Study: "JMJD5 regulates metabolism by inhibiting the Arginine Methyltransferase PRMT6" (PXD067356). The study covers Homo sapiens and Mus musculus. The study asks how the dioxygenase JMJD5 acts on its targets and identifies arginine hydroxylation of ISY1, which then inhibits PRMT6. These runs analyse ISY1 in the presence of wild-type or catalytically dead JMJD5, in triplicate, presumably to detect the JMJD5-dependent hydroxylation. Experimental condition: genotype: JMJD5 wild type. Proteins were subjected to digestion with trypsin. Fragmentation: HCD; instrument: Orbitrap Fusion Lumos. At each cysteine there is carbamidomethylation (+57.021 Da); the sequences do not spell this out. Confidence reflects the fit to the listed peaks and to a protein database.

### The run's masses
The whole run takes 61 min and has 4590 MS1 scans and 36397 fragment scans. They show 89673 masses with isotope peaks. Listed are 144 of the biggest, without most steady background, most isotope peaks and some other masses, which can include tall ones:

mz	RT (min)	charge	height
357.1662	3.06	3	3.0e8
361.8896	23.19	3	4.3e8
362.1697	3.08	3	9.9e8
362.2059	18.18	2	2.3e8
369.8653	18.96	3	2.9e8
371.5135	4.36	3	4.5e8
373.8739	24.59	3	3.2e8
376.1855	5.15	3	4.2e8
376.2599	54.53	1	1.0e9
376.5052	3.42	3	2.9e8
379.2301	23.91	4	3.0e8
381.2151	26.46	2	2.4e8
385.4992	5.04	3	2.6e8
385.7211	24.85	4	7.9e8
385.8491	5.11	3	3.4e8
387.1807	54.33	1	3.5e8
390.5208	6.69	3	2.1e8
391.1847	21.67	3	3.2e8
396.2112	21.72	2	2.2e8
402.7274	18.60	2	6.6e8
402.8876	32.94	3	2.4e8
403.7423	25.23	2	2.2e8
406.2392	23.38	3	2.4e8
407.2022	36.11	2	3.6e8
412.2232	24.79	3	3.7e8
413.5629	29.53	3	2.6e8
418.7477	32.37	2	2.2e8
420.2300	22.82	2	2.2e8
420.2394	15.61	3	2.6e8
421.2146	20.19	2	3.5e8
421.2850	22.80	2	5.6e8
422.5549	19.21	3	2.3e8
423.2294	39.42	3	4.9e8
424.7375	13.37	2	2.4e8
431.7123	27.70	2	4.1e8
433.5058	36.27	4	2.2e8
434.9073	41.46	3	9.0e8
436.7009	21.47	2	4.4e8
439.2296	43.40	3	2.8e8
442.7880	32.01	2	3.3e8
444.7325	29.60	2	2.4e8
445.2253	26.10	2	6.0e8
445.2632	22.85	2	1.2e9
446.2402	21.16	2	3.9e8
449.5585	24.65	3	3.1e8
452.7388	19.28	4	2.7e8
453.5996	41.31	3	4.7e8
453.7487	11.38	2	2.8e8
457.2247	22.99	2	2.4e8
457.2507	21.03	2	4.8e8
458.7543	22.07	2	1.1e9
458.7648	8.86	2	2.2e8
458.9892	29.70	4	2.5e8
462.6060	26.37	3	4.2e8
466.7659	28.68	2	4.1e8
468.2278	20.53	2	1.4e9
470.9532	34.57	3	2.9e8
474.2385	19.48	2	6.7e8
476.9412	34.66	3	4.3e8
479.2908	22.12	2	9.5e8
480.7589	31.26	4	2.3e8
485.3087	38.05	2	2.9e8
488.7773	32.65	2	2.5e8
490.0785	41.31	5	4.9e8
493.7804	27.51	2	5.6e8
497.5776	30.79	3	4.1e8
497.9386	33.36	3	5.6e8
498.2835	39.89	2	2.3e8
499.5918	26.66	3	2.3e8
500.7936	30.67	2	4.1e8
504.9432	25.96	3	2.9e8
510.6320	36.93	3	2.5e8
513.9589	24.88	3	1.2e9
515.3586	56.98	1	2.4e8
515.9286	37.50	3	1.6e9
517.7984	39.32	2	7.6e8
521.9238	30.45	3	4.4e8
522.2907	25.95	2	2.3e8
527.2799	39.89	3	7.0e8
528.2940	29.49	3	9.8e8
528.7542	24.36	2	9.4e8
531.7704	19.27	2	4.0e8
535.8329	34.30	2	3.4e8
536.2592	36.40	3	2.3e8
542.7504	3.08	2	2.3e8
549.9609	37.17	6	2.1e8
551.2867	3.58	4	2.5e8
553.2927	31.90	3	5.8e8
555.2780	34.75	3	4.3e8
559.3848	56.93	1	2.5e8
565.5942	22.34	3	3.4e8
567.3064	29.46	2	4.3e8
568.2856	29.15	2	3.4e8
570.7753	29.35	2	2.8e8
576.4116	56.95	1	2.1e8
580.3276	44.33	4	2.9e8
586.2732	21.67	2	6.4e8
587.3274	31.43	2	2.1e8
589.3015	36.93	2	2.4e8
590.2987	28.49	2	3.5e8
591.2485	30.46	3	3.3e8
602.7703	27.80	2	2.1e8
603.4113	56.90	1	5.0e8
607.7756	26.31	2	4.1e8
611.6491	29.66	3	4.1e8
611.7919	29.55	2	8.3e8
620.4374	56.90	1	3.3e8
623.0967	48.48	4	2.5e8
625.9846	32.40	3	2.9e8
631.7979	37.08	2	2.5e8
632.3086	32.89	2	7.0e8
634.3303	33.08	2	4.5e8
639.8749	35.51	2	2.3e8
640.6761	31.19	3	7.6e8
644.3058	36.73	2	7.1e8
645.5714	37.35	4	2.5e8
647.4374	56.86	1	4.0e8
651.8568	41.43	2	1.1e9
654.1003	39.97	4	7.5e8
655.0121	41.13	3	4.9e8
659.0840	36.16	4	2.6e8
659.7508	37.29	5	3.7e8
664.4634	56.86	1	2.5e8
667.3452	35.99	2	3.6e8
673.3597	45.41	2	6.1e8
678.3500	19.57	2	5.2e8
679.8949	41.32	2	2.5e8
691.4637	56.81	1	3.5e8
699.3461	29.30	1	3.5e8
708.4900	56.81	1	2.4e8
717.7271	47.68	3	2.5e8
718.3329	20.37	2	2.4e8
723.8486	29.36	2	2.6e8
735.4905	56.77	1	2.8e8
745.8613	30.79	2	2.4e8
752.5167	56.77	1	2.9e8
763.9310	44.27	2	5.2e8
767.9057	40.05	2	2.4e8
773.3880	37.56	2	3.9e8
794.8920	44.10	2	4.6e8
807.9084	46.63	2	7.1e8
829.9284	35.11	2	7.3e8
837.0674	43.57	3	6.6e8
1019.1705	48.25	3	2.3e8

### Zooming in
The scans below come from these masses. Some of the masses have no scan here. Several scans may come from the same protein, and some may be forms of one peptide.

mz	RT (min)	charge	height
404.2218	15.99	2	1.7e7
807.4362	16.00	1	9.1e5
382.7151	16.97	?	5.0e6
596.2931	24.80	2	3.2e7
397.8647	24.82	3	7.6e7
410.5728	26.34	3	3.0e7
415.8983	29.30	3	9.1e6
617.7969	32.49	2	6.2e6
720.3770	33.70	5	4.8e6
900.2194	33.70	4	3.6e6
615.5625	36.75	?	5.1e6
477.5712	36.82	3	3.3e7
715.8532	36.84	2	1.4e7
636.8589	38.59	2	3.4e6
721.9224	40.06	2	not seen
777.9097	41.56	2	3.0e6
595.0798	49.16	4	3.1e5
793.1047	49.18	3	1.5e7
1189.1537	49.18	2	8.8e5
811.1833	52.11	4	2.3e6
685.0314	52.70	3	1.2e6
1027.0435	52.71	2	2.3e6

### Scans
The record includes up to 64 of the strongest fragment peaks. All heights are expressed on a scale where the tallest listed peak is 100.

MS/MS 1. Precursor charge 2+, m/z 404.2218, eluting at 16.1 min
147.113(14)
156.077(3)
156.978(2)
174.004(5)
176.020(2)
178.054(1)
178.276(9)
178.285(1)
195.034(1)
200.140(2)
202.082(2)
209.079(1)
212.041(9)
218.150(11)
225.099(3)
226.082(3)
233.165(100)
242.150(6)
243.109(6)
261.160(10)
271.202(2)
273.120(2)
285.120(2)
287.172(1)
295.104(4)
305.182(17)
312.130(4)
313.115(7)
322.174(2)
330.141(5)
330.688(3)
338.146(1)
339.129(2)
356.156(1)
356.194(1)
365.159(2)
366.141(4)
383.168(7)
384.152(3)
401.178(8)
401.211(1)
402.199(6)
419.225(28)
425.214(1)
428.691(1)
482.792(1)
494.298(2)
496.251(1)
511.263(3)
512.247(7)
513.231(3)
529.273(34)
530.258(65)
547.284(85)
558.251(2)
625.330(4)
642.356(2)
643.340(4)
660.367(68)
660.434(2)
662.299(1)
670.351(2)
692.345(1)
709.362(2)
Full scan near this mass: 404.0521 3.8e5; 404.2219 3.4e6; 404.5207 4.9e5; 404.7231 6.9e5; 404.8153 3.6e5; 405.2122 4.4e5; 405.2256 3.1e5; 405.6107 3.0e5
ID: FLQNSAK
Posterior probability: 99%
Alternatives: none
From: Little elongation complex subunit 2 (ICE2, Q659A1)
Peak identities: 147.113: y1, 200.140: y2-H2O, 202.082: internal NS, 218.150: y2, 233.165: a2, 242.150: internal LQ, 243.109: internal QN, 261.160: b2, 273.120: internal NSA, 287.172: y3-H2O, 305.182: y3, 312.130: internal QNS-H2O, 322.174: y6-NH3(2+), 330.141: internal QNS, 330.688: y6(2+), 356.194: internal LQN, 401.178: internal QNSA, 401.211: y4-H2O, 402.199: y4-NH3, 419.225: y4, 529.273: y5-H2O, 530.258: y5-NH3, 547.284: y5, 642.356: y6-H2O, 643.340: y6-NH3, 660.367: y6

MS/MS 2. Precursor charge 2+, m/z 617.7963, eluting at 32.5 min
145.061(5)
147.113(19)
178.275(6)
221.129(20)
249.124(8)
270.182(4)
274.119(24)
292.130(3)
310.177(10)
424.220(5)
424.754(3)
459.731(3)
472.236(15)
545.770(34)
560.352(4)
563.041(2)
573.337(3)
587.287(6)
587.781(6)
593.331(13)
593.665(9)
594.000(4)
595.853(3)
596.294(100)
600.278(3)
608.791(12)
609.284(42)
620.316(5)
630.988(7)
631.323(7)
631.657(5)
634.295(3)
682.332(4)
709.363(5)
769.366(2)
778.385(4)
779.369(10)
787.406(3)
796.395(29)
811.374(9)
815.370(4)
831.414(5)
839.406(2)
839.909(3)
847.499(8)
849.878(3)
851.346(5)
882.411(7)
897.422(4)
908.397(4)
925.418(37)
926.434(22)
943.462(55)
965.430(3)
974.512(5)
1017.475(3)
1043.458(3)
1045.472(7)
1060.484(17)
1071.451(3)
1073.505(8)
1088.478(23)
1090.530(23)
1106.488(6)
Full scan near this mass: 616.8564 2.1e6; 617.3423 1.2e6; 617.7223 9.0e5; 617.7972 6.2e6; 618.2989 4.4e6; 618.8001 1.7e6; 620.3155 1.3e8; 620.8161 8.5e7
ID: [+43.0058]-TFFSRENYK
Posterior probability: 90%
Alternatives: none
From: Little elongation complex subunit 2 (ICE2, Q659A1)
Peak identities: 145.061: b1, 147.113: y1, 274.119: b2-H2O, 292.130: b2, 310.177: y2, 424.220: y3, 472.236: y7(2+), 545.770: y8(2+), 608.791: precursor-H2O(2+), 609.284: precursor-NH3(2+), 682.332: b5, 709.363: y5, 778.385: y6-H2O, 779.369: y6-NH3, 796.395: y6, 811.374: b6, 897.422: a7, 908.397: b7-NH3, 925.418: b7, 926.434: y7-NH3, 943.462: y7, 1060.484: a8, 1071.451: b8-NH3, 1073.505: y8-NH3, 1088.478: b8, 1090.530: y8

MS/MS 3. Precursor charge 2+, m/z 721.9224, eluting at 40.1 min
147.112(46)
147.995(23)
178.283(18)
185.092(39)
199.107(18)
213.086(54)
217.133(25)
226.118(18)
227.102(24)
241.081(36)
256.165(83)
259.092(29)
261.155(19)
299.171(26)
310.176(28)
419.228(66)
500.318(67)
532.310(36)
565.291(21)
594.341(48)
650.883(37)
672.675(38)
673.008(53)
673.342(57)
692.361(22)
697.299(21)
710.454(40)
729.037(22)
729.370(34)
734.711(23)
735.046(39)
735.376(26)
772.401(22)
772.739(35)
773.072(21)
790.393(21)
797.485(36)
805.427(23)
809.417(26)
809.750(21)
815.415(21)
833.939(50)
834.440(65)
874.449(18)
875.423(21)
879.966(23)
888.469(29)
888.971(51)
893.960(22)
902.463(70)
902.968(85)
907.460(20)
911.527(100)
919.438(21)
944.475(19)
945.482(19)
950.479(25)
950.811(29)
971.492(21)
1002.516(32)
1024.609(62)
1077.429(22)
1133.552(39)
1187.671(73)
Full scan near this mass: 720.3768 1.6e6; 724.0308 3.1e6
ID: [+43.0058]-VIYINSPLPQKK
Posterior probability: 90%
Alternatives: none
From: Little elongation complex subunit 2 (ICE2, Q659A1)
Peak identities: 147.112: y1, 256.165: b2, 419.228: b3, 500.318: y4, 532.310: b4, 594.341: y10(2+), 650.883: y11(2+), 710.454: y6, 797.485: y7, 911.527: y8, 1024.609: y9, 1187.671: y10

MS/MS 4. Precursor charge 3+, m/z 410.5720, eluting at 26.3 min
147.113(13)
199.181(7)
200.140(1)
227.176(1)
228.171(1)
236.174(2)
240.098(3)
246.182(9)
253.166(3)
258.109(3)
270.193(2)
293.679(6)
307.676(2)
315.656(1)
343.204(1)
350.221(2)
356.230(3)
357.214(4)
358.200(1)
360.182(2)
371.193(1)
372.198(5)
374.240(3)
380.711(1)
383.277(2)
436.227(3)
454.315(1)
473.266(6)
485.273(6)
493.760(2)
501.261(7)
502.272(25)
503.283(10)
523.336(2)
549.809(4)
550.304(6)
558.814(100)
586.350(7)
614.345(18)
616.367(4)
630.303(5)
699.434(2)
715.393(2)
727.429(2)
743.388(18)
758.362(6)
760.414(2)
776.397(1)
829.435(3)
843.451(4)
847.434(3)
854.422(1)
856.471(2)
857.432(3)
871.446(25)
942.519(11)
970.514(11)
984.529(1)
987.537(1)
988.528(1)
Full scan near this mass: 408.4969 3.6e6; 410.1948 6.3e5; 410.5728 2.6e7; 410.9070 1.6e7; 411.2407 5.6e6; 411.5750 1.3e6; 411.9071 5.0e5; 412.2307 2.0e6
ID: ILRACIEQVK
Posterior probability: 75%
Alternatives: LLRACIEQVK, 25%
Leucine and isoleucine cannot be told apart here.
From: Little elongation complex subunit 2 (ICE2, Q659A1)
Peak identities for the first candidate: 147.113: y1, 199.181: a2, 227.176: b2, 228.171: y2-H2O, 240.098: internal EQ-H2O, 246.182: y2, 258.109: internal EQ, 270.193: internal LR, 307.676: b5(2+), 356.230: y3-H2O, 357.214: y3-NH3, 371.193: internal IEQ, 374.240: y3, 383.277: b3, 454.315: b4, 485.273: y4-H2O, 493.760: y8-NH3(2+), 501.261: internal LRAC, 502.272: y8(2+), 503.283: y4, 549.809: y9-H2O(2+), 550.304: y9-NH3(2+), 558.814: y9(2+), 586.350: a5, 614.345: b5, 616.367: y5, 699.434: a6, 727.429: b6, 776.397: y6, 847.434: y7, 856.471: b7, 984.529: b8

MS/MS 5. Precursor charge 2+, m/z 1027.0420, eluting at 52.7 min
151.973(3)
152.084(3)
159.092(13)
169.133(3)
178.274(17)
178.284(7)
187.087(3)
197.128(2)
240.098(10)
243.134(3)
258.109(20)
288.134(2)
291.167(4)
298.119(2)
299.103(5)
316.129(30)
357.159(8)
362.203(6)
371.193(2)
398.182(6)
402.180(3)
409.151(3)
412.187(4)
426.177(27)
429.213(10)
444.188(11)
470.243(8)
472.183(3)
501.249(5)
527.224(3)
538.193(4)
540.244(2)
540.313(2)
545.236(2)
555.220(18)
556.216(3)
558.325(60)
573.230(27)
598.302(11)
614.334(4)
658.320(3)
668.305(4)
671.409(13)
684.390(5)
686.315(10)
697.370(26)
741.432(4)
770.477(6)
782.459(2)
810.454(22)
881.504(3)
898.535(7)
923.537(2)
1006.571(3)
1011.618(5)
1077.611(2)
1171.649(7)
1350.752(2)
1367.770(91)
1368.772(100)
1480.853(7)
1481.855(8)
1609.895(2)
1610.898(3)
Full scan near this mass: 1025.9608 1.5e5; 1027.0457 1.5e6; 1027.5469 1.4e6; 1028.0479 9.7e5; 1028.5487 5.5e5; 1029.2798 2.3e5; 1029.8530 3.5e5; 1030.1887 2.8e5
ID: EQWEIPVCIQVIPVAGSK
Posterior probability: 99%
Alternatives: none
From: Little elongation complex subunit 2 (ICE2, Q659A1)
Peak identities: 159.092: imm. W, 169.133: internal PV-CO, 197.128: internal PV, 240.098: b2-H2O, 243.134: internal EI, 258.109: b2, 288.134: internal WE-CO, 291.167: y3, 298.119: internal WE-H2O, 316.129: internal WE, 357.159: internal PVC, 362.203: y4, 402.180: internal CIQ, 426.177: b3-H2O, 429.213: internal WEI, 444.188: b3, 470.243: internal IPVC, 501.249: internal VCIQ, 540.313: y6-H2O, 545.236: a4, 555.220: b4-H2O, 558.325: y6, 573.230: b4, 598.302: internal PVCIQ, 658.320: a5, 668.305: b5-H2O, 671.409: y7, 684.390: y13(2+), 686.315: b5, 697.370: internal PVCIQV, 770.477: y8, 881.504: y9-NH3, 898.535: y9, 1011.618: y10, 1171.649: y11, 1350.752: y13-NH3, 1367.770: y13, 1368.772: y13 13C, 1480.853: y14, 1481.855: y14 13C, 1609.895: y15, 1610.898: y15 13C

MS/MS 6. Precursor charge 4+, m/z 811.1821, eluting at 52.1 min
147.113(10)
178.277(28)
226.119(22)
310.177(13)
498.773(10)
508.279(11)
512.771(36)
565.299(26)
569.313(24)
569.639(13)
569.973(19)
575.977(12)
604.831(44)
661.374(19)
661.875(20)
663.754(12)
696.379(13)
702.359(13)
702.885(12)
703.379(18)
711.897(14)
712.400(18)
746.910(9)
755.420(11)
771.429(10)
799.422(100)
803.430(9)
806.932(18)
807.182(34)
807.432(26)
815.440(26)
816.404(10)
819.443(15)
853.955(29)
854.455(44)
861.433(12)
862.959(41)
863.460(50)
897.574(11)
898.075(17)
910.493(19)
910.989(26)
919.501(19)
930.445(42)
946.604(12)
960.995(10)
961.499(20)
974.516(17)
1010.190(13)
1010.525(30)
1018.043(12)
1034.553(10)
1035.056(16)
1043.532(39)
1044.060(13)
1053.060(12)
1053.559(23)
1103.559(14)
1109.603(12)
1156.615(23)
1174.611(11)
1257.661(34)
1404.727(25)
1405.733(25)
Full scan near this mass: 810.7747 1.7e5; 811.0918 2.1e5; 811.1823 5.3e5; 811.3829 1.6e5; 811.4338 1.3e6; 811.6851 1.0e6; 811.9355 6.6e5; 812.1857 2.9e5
ID: [+43.0058]-LVSRYHPQIALTSQSLFTLLNNHGPTYK
Posterior probability: 75%
Alternatives: none of these, 25%
From: Little elongation complex subunit 2 (ICE2, Q659A1), if the peptide is right
Peak identities: 147.113: y1, 226.119: internal PQ, 310.177: y2, 508.279: y4, 512.771: b8(2+), 565.299: y5, 569.313: b9(2+), 604.831: b10(2+), 661.374: b11(2+), 661.875: b11(2+) 13C, 702.359: y6, 703.379: b12-NH3(2+), 711.897: b12(2+), 712.400: b12(2+) 13C, 755.420: b13(2+), 771.429: b20(3+), 799.422: b6, 806.932: precursor-NH3(4+), 807.182: precursor-NH3(4+) 13C, 807.432: precursor-NH3(4+) 13C2, 816.404: y7, 819.443: b14(2+), 853.955: b15-H2O(2+), 854.455: b15-H2O(2+) 13C, 862.959: b15(2+), 863.460: b15(2+) 13C, 910.493: b16-H2O(2+), 910.989: b16-NH3(2+), 919.501: b16(2+), 930.445: y8, 960.995: y17(2+), 961.499: y17(2+) 13C, 1034.553: b18-H2O(2+), 1035.056: b18-NH3(2+), 1043.532: y9, 1044.060: y19-H2O(2+), 1053.060: y19(2+), 1053.559: y19(2+) 13C, 1109.603: y20(2+), 1156.615: y10, 1257.661: y11, 1404.727: y12, 1405.733: y12 13C

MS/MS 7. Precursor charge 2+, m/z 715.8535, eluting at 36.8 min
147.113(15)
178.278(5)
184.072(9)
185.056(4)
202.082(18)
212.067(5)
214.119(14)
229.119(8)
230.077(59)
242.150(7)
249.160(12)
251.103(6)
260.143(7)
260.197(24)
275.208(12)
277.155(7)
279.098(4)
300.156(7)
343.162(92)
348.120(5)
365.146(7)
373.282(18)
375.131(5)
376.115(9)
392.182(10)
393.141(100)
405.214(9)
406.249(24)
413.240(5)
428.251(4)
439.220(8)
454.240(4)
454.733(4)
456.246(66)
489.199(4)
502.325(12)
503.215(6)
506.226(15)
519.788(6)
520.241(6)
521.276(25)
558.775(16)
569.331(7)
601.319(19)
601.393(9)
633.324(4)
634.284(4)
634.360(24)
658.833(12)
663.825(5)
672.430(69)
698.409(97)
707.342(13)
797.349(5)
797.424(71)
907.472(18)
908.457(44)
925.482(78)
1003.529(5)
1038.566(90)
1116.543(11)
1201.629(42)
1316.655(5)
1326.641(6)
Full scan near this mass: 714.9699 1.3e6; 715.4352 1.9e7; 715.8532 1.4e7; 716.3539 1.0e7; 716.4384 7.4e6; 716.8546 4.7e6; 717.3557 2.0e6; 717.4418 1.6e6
ID: NDYLQYLDMKK
Posterior probability: 99%
Alternatives: none
From: Little elongation complex subunit 2 (ICE2, Q659A1)
Peak identities: 147.113: y1, 202.082: a2, 212.067: b2-H2O, 229.119: internal LD, 230.077: b2, 242.150: internal LQ, 249.160: internal YL-CO, 251.103: internal DY-CO, 260.143: internal MK, 275.208: y2, 277.155: internal YL, 279.098: internal DY, 365.146: a3, 375.131: b3-H2O, 376.115: b3-NH3, 392.182: internal DYL, 393.141: b3, 405.214: internal YLQ, 406.249: y3, 454.240: y7-H2O(2+), 454.733: y7-NH3(2+), 489.199: b4-NH3, 506.226: b4, 519.788: y8(2+), 520.241: internal DYLQ, 521.276: y4, 601.319: y9(2+), 634.284: b5, 634.360: y5, 658.833: y10(2+), 707.342: precursor-NH3(2+), 797.349: b6, 797.424: y6, 907.472: y7-H2O, 908.457: y7-NH3, 925.482: y7, 1038.566: y8, 1201.629: y9, 1316.655: y10

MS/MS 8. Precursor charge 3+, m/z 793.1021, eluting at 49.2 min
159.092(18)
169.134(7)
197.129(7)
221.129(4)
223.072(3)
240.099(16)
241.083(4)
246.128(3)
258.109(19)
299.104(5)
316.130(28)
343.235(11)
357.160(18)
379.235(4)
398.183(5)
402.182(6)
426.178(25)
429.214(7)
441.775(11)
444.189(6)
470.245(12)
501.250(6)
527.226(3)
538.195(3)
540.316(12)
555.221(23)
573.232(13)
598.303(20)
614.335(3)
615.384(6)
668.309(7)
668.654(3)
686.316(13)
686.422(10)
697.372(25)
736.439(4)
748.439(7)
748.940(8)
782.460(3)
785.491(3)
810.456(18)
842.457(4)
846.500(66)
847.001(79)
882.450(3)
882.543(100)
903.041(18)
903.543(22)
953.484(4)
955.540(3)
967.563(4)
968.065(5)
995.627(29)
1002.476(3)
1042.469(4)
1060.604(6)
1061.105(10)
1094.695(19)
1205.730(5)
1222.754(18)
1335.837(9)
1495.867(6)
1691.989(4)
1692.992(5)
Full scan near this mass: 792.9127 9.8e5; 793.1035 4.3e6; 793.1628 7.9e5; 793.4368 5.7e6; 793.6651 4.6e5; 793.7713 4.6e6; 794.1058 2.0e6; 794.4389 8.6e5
Against scan 5, the neutral mass is about 324.22 Da heavier. The peaks in common include that scan's b2, b3, b4 and b5. Shifted by that mass: scan 5's y3 to 615.384 (y6 here), y4 to 686.422 (y7 here), y6 to 882.543 (y9 here), y7 to 995.627 (y10 here), y8 to 1094.695 (y11 here).
ID: EQWEIPVCIQVIPVAGSKPVK
Posterior probability: 99%
Alternatives: none
From: Little elongation complex subunit 2 (ICE2, Q659A1)
Peak identities: 159.092: imm. W, 169.134: internal PV-CO, 197.129: internal PV, 240.099: b2-H2O, 241.083: b2-NH3, 258.109: b2, 316.130: internal WE, 343.235: y3, 357.160: internal PVC, 402.182: internal CIQ, 426.178: b3-H2O, 429.214: internal WEI, 441.775: y9(2+), 444.189: b3, 470.245: internal IPVC, 501.250: internal VCIQ, 540.316: internal PVAGSK, 555.221: b4-H2O, 573.232: b4, 598.303: internal PVCIQ, 615.384: y6, 668.309: b5-H2O, 686.316: b5, 686.422: y7, 697.372: internal PVCIQV, 748.439: y14(2+), 748.940: y14(2+) 13C, 785.491: y8, 846.500: y16(2+), 847.001: y16(2+) 13C, 882.543: y9, 903.041: y17(2+), 903.543: y17(2+) 13C, 967.563: y18(2+), 968.065: y18(2+) 13C, 995.627: y10, 1042.469: b8, 1060.604: y19(2+), 1061.105: y19(2+) 13C, 1094.695: y11, 1205.730: y12-NH3, 1222.754: y12, 1335.837: y13, 1495.867: y14, 1691.989: y16, 1692.992: y16 13C

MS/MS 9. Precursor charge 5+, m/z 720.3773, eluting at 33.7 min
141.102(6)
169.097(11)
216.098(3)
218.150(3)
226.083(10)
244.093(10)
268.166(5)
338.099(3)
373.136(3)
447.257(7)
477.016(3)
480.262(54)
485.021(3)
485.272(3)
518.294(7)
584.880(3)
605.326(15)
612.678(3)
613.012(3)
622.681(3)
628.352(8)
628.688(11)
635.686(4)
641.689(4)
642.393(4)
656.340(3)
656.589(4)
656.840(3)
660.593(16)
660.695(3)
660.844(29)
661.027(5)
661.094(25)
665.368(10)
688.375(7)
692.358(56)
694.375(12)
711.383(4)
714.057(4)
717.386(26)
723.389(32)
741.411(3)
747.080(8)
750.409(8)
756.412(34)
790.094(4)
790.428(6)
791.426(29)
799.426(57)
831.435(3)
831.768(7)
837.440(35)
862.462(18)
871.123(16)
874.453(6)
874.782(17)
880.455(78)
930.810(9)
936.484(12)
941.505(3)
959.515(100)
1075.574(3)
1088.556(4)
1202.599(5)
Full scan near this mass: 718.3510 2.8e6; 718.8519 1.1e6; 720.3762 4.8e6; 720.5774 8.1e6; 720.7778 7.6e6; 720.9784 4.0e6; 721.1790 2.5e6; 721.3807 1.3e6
ID: ELRVLSNRRIGENLNASASSVENEPAVSSATQAK
Posterior probability: 90%
Alternatives: none
From: Little elongation complex subunit 2 (ICE2, Q659A1)
Peak identities: 141.102: internal PA-CO, 169.097: internal PA, 216.098: internal EN-CO, 218.150: y2, 226.083: internal EN-H2O, 244.093: internal EN, 268.166: internal PAV, 373.136: internal ENE, 447.257: y4, 480.262: y10(2+), 518.294: y5, 605.326: y6, 612.678: b16(3+), 613.012: b16(3+) 13C, 641.689: b17(3+), 665.368: b18(3+), 692.358: y7, 694.375: b19(3+), 723.389: b20(3+), 756.412: b21(3+), 791.426: y8, 799.426: b22(3+), 837.440: b23(3+), 862.462: y9, 880.455: b24(3+), 936.484: b26(3+), 941.505: y10-H2O, 959.515: y10, 1075.574: b20-H2O(2+), 1088.556: y11, 1202.599: y12

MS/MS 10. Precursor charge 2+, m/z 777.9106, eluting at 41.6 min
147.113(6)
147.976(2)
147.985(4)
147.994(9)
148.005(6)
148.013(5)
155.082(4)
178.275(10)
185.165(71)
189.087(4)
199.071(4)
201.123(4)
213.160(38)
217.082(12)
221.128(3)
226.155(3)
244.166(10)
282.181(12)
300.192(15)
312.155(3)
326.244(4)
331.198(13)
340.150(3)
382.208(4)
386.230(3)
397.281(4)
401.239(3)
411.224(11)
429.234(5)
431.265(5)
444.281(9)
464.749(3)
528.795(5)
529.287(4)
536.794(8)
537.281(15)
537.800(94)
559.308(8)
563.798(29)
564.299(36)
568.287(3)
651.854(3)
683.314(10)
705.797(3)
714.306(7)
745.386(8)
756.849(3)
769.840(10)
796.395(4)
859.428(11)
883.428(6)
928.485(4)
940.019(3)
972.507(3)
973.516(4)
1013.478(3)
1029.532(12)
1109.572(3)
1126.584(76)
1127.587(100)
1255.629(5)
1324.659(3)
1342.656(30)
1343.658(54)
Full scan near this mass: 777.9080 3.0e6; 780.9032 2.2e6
ID: VISEPGLNWDISPK
Posterior probability: 99%
Alternatives: none
From: Little elongation complex subunit 2 (ICE2, Q659A1)
Peak identities: 147.113: y1, 155.082: internal PG, 185.165: a2, 189.087: internal SE-CO, 199.071: internal SE-H2O, 201.123: internal IS, 213.160: b2, 217.082: internal SE, 226.155: y2-H2O, 244.166: y2, 282.181: b3-H2O, 300.192: b3, 331.198: y3, 382.208: internal PGLN, 401.239: a4, 411.224: b4-H2O, 429.234: b4, 444.281: y4, 559.308: y5, 563.798: y10(2+), 564.299: y10(2+) 13C, 568.287: internal PGLNW, 683.314: internal PGLNWD, 745.386: y6, 859.428: y7, 972.507: y8, 1029.532: y9, 1109.572: y10-NH3, 1126.584: y10, 1127.587: y10 13C, 1255.629: y11, 1324.659: y12-H2O, 1342.656: y12

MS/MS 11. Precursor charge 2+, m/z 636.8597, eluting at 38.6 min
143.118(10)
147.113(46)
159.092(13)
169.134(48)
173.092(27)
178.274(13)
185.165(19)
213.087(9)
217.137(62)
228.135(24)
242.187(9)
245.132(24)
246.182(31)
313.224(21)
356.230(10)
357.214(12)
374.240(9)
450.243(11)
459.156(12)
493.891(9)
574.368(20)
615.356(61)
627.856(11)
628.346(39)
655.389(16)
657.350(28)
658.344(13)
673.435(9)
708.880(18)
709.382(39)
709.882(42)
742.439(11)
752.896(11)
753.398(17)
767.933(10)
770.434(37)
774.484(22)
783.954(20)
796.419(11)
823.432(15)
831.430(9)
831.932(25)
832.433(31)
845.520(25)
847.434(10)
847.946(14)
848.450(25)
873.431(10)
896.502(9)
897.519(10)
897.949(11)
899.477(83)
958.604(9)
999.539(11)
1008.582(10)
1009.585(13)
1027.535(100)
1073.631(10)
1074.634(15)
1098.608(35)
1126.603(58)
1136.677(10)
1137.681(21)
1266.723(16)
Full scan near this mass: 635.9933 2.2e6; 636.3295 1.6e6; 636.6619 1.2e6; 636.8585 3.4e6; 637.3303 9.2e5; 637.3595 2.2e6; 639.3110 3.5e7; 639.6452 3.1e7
ID: [+43.0058]-ILRACIEQVK
Posterior probability: 55%
Alternatives: [+43.0058]-LLRACIEQVK, 20%; none of these, 25%
Leucine and isoleucine cannot be told apart here.
From: Little elongation complex subunit 2 (ICE2, Q659A1), if the peptide is right
Peak identities for the first candidate: 147.113: y1, 242.187: a2, 246.182: y2, 356.230: y3-H2O, 357.214: y3-NH3, 374.240: y3, 450.243: b7(2+), 627.856: precursor-H2O(2+), 628.346: precursor-NH3(2+), 657.350: b5, 742.439: a6, 770.434: b6, 847.434: y7, 899.477: b7, 999.539: a8, 1027.535: b8, 1098.608: y9-H2O, 1126.603: b9

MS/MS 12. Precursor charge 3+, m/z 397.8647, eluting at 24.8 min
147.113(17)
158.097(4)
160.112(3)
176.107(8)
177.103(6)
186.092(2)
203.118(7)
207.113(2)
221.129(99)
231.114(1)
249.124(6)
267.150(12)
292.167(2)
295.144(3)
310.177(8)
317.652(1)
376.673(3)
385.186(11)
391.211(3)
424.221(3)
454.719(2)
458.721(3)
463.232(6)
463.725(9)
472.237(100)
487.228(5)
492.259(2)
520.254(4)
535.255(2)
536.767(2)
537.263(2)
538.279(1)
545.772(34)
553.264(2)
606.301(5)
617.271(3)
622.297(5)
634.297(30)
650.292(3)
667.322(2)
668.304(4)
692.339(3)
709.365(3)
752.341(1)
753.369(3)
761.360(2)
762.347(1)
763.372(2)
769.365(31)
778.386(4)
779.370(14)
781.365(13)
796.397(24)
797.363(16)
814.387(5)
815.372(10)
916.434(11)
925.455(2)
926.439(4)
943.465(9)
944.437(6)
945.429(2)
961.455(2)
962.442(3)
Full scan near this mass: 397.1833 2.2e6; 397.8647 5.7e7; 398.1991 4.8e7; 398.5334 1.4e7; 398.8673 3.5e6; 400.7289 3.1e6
Against scan 2, the neutral mass is about 43.01 Da lighter. The peaks in common include scan 2's y1, y2, y3, y5, y6, y7, y7(2+) and y8(2+). Shifted by that mass: scan 2's b2 to 249.124.
ID: TFFSRENYK
Posterior probability: 99%
Alternatives: none
From: Little elongation complex subunit 2 (ICE2, Q659A1)
Peak identities: 147.113: y1, 221.129: a2, 231.114: b2-H2O, 249.124: b2, 267.150: internal FF-CO, 292.167: y2-H2O, 295.144: internal FF, 310.177: y2, 391.211: internal FSR, 424.221: y3, 463.232: y7-H2O(2+), 463.725: y7-NH3(2+), 472.237: y7(2+), 487.228: internal SREN, 520.254: internal FSRE, 535.255: y4-H2O, 536.767: y8-H2O(2+), 537.263: y8-NH3(2+), 538.279: internal FFSR, 545.772: y8(2+), 553.264: y4, 622.297: b5-NH3, 692.339: y5-NH3, 709.365: y5, 778.386: y6-H2O, 779.370: y6-NH3, 796.397: y6, 925.455: y7-H2O, 926.439: y7-NH3, 943.465: y7

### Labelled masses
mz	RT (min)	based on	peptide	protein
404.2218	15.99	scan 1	FLQNSAK	ICE2
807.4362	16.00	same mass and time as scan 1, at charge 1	FLQNSAK	ICE2
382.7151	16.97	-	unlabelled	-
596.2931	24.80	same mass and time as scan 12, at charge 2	TFFSRENYK	ICE2
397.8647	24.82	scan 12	TFFSRENYK	ICE2
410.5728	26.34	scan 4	ILRACIEQVK (I or L uncertain)	ICE2
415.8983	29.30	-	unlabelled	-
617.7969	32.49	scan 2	[+43.0058]-TFFSRENYK	ICE2
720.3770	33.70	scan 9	ELRVLSNRRIGENLNASASSVENEPAVSSATQAK	ICE2
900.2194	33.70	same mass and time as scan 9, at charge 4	ELRVLSNRRIGENLNASASSVENEPAVSSATQAK	ICE2
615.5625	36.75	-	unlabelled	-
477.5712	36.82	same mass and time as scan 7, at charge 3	NDYLQYLDMKK	ICE2
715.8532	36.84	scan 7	NDYLQYLDMKK	ICE2
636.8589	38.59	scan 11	[+43.0058]-ILRACIEQVK (uncertain)	ICE2, if the peptide is right
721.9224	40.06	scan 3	[+43.0058]-VIYINSPLPQKK	ICE2
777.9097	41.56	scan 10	VISEPGLNWDISPK	ICE2
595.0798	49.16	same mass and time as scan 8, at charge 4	EQWEIPVCIQVIPVAGSKPVK	ICE2
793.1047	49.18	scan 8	EQWEIPVCIQVIPVAGSKPVK	ICE2
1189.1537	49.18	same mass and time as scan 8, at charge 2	EQWEIPVCIQVIPVAGSKPVK	ICE2
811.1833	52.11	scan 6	[+43.0058]-LVSRYHPQIALTSQSLFTLLNNHGPTYK (uncertain)	ICE2, if the peptide is right
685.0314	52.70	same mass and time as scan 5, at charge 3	EQWEIPVCIQVIPVAGSK	ICE2
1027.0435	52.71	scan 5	EQWEIPVCIQVIPVAGSK	ICE2

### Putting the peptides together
- Scans 1, 2, 3, 4, 5, 7, 8, 9, 10 and 12: 9 peptides of Little elongation complex subunit 2 (ICE2, Q659A1). These scans cover residues 6-19, 24-32, 42-75, 130-140, 152-158, 178-187 and 300-332 of its 982 residues. Scans 6 and 11 may belong here too.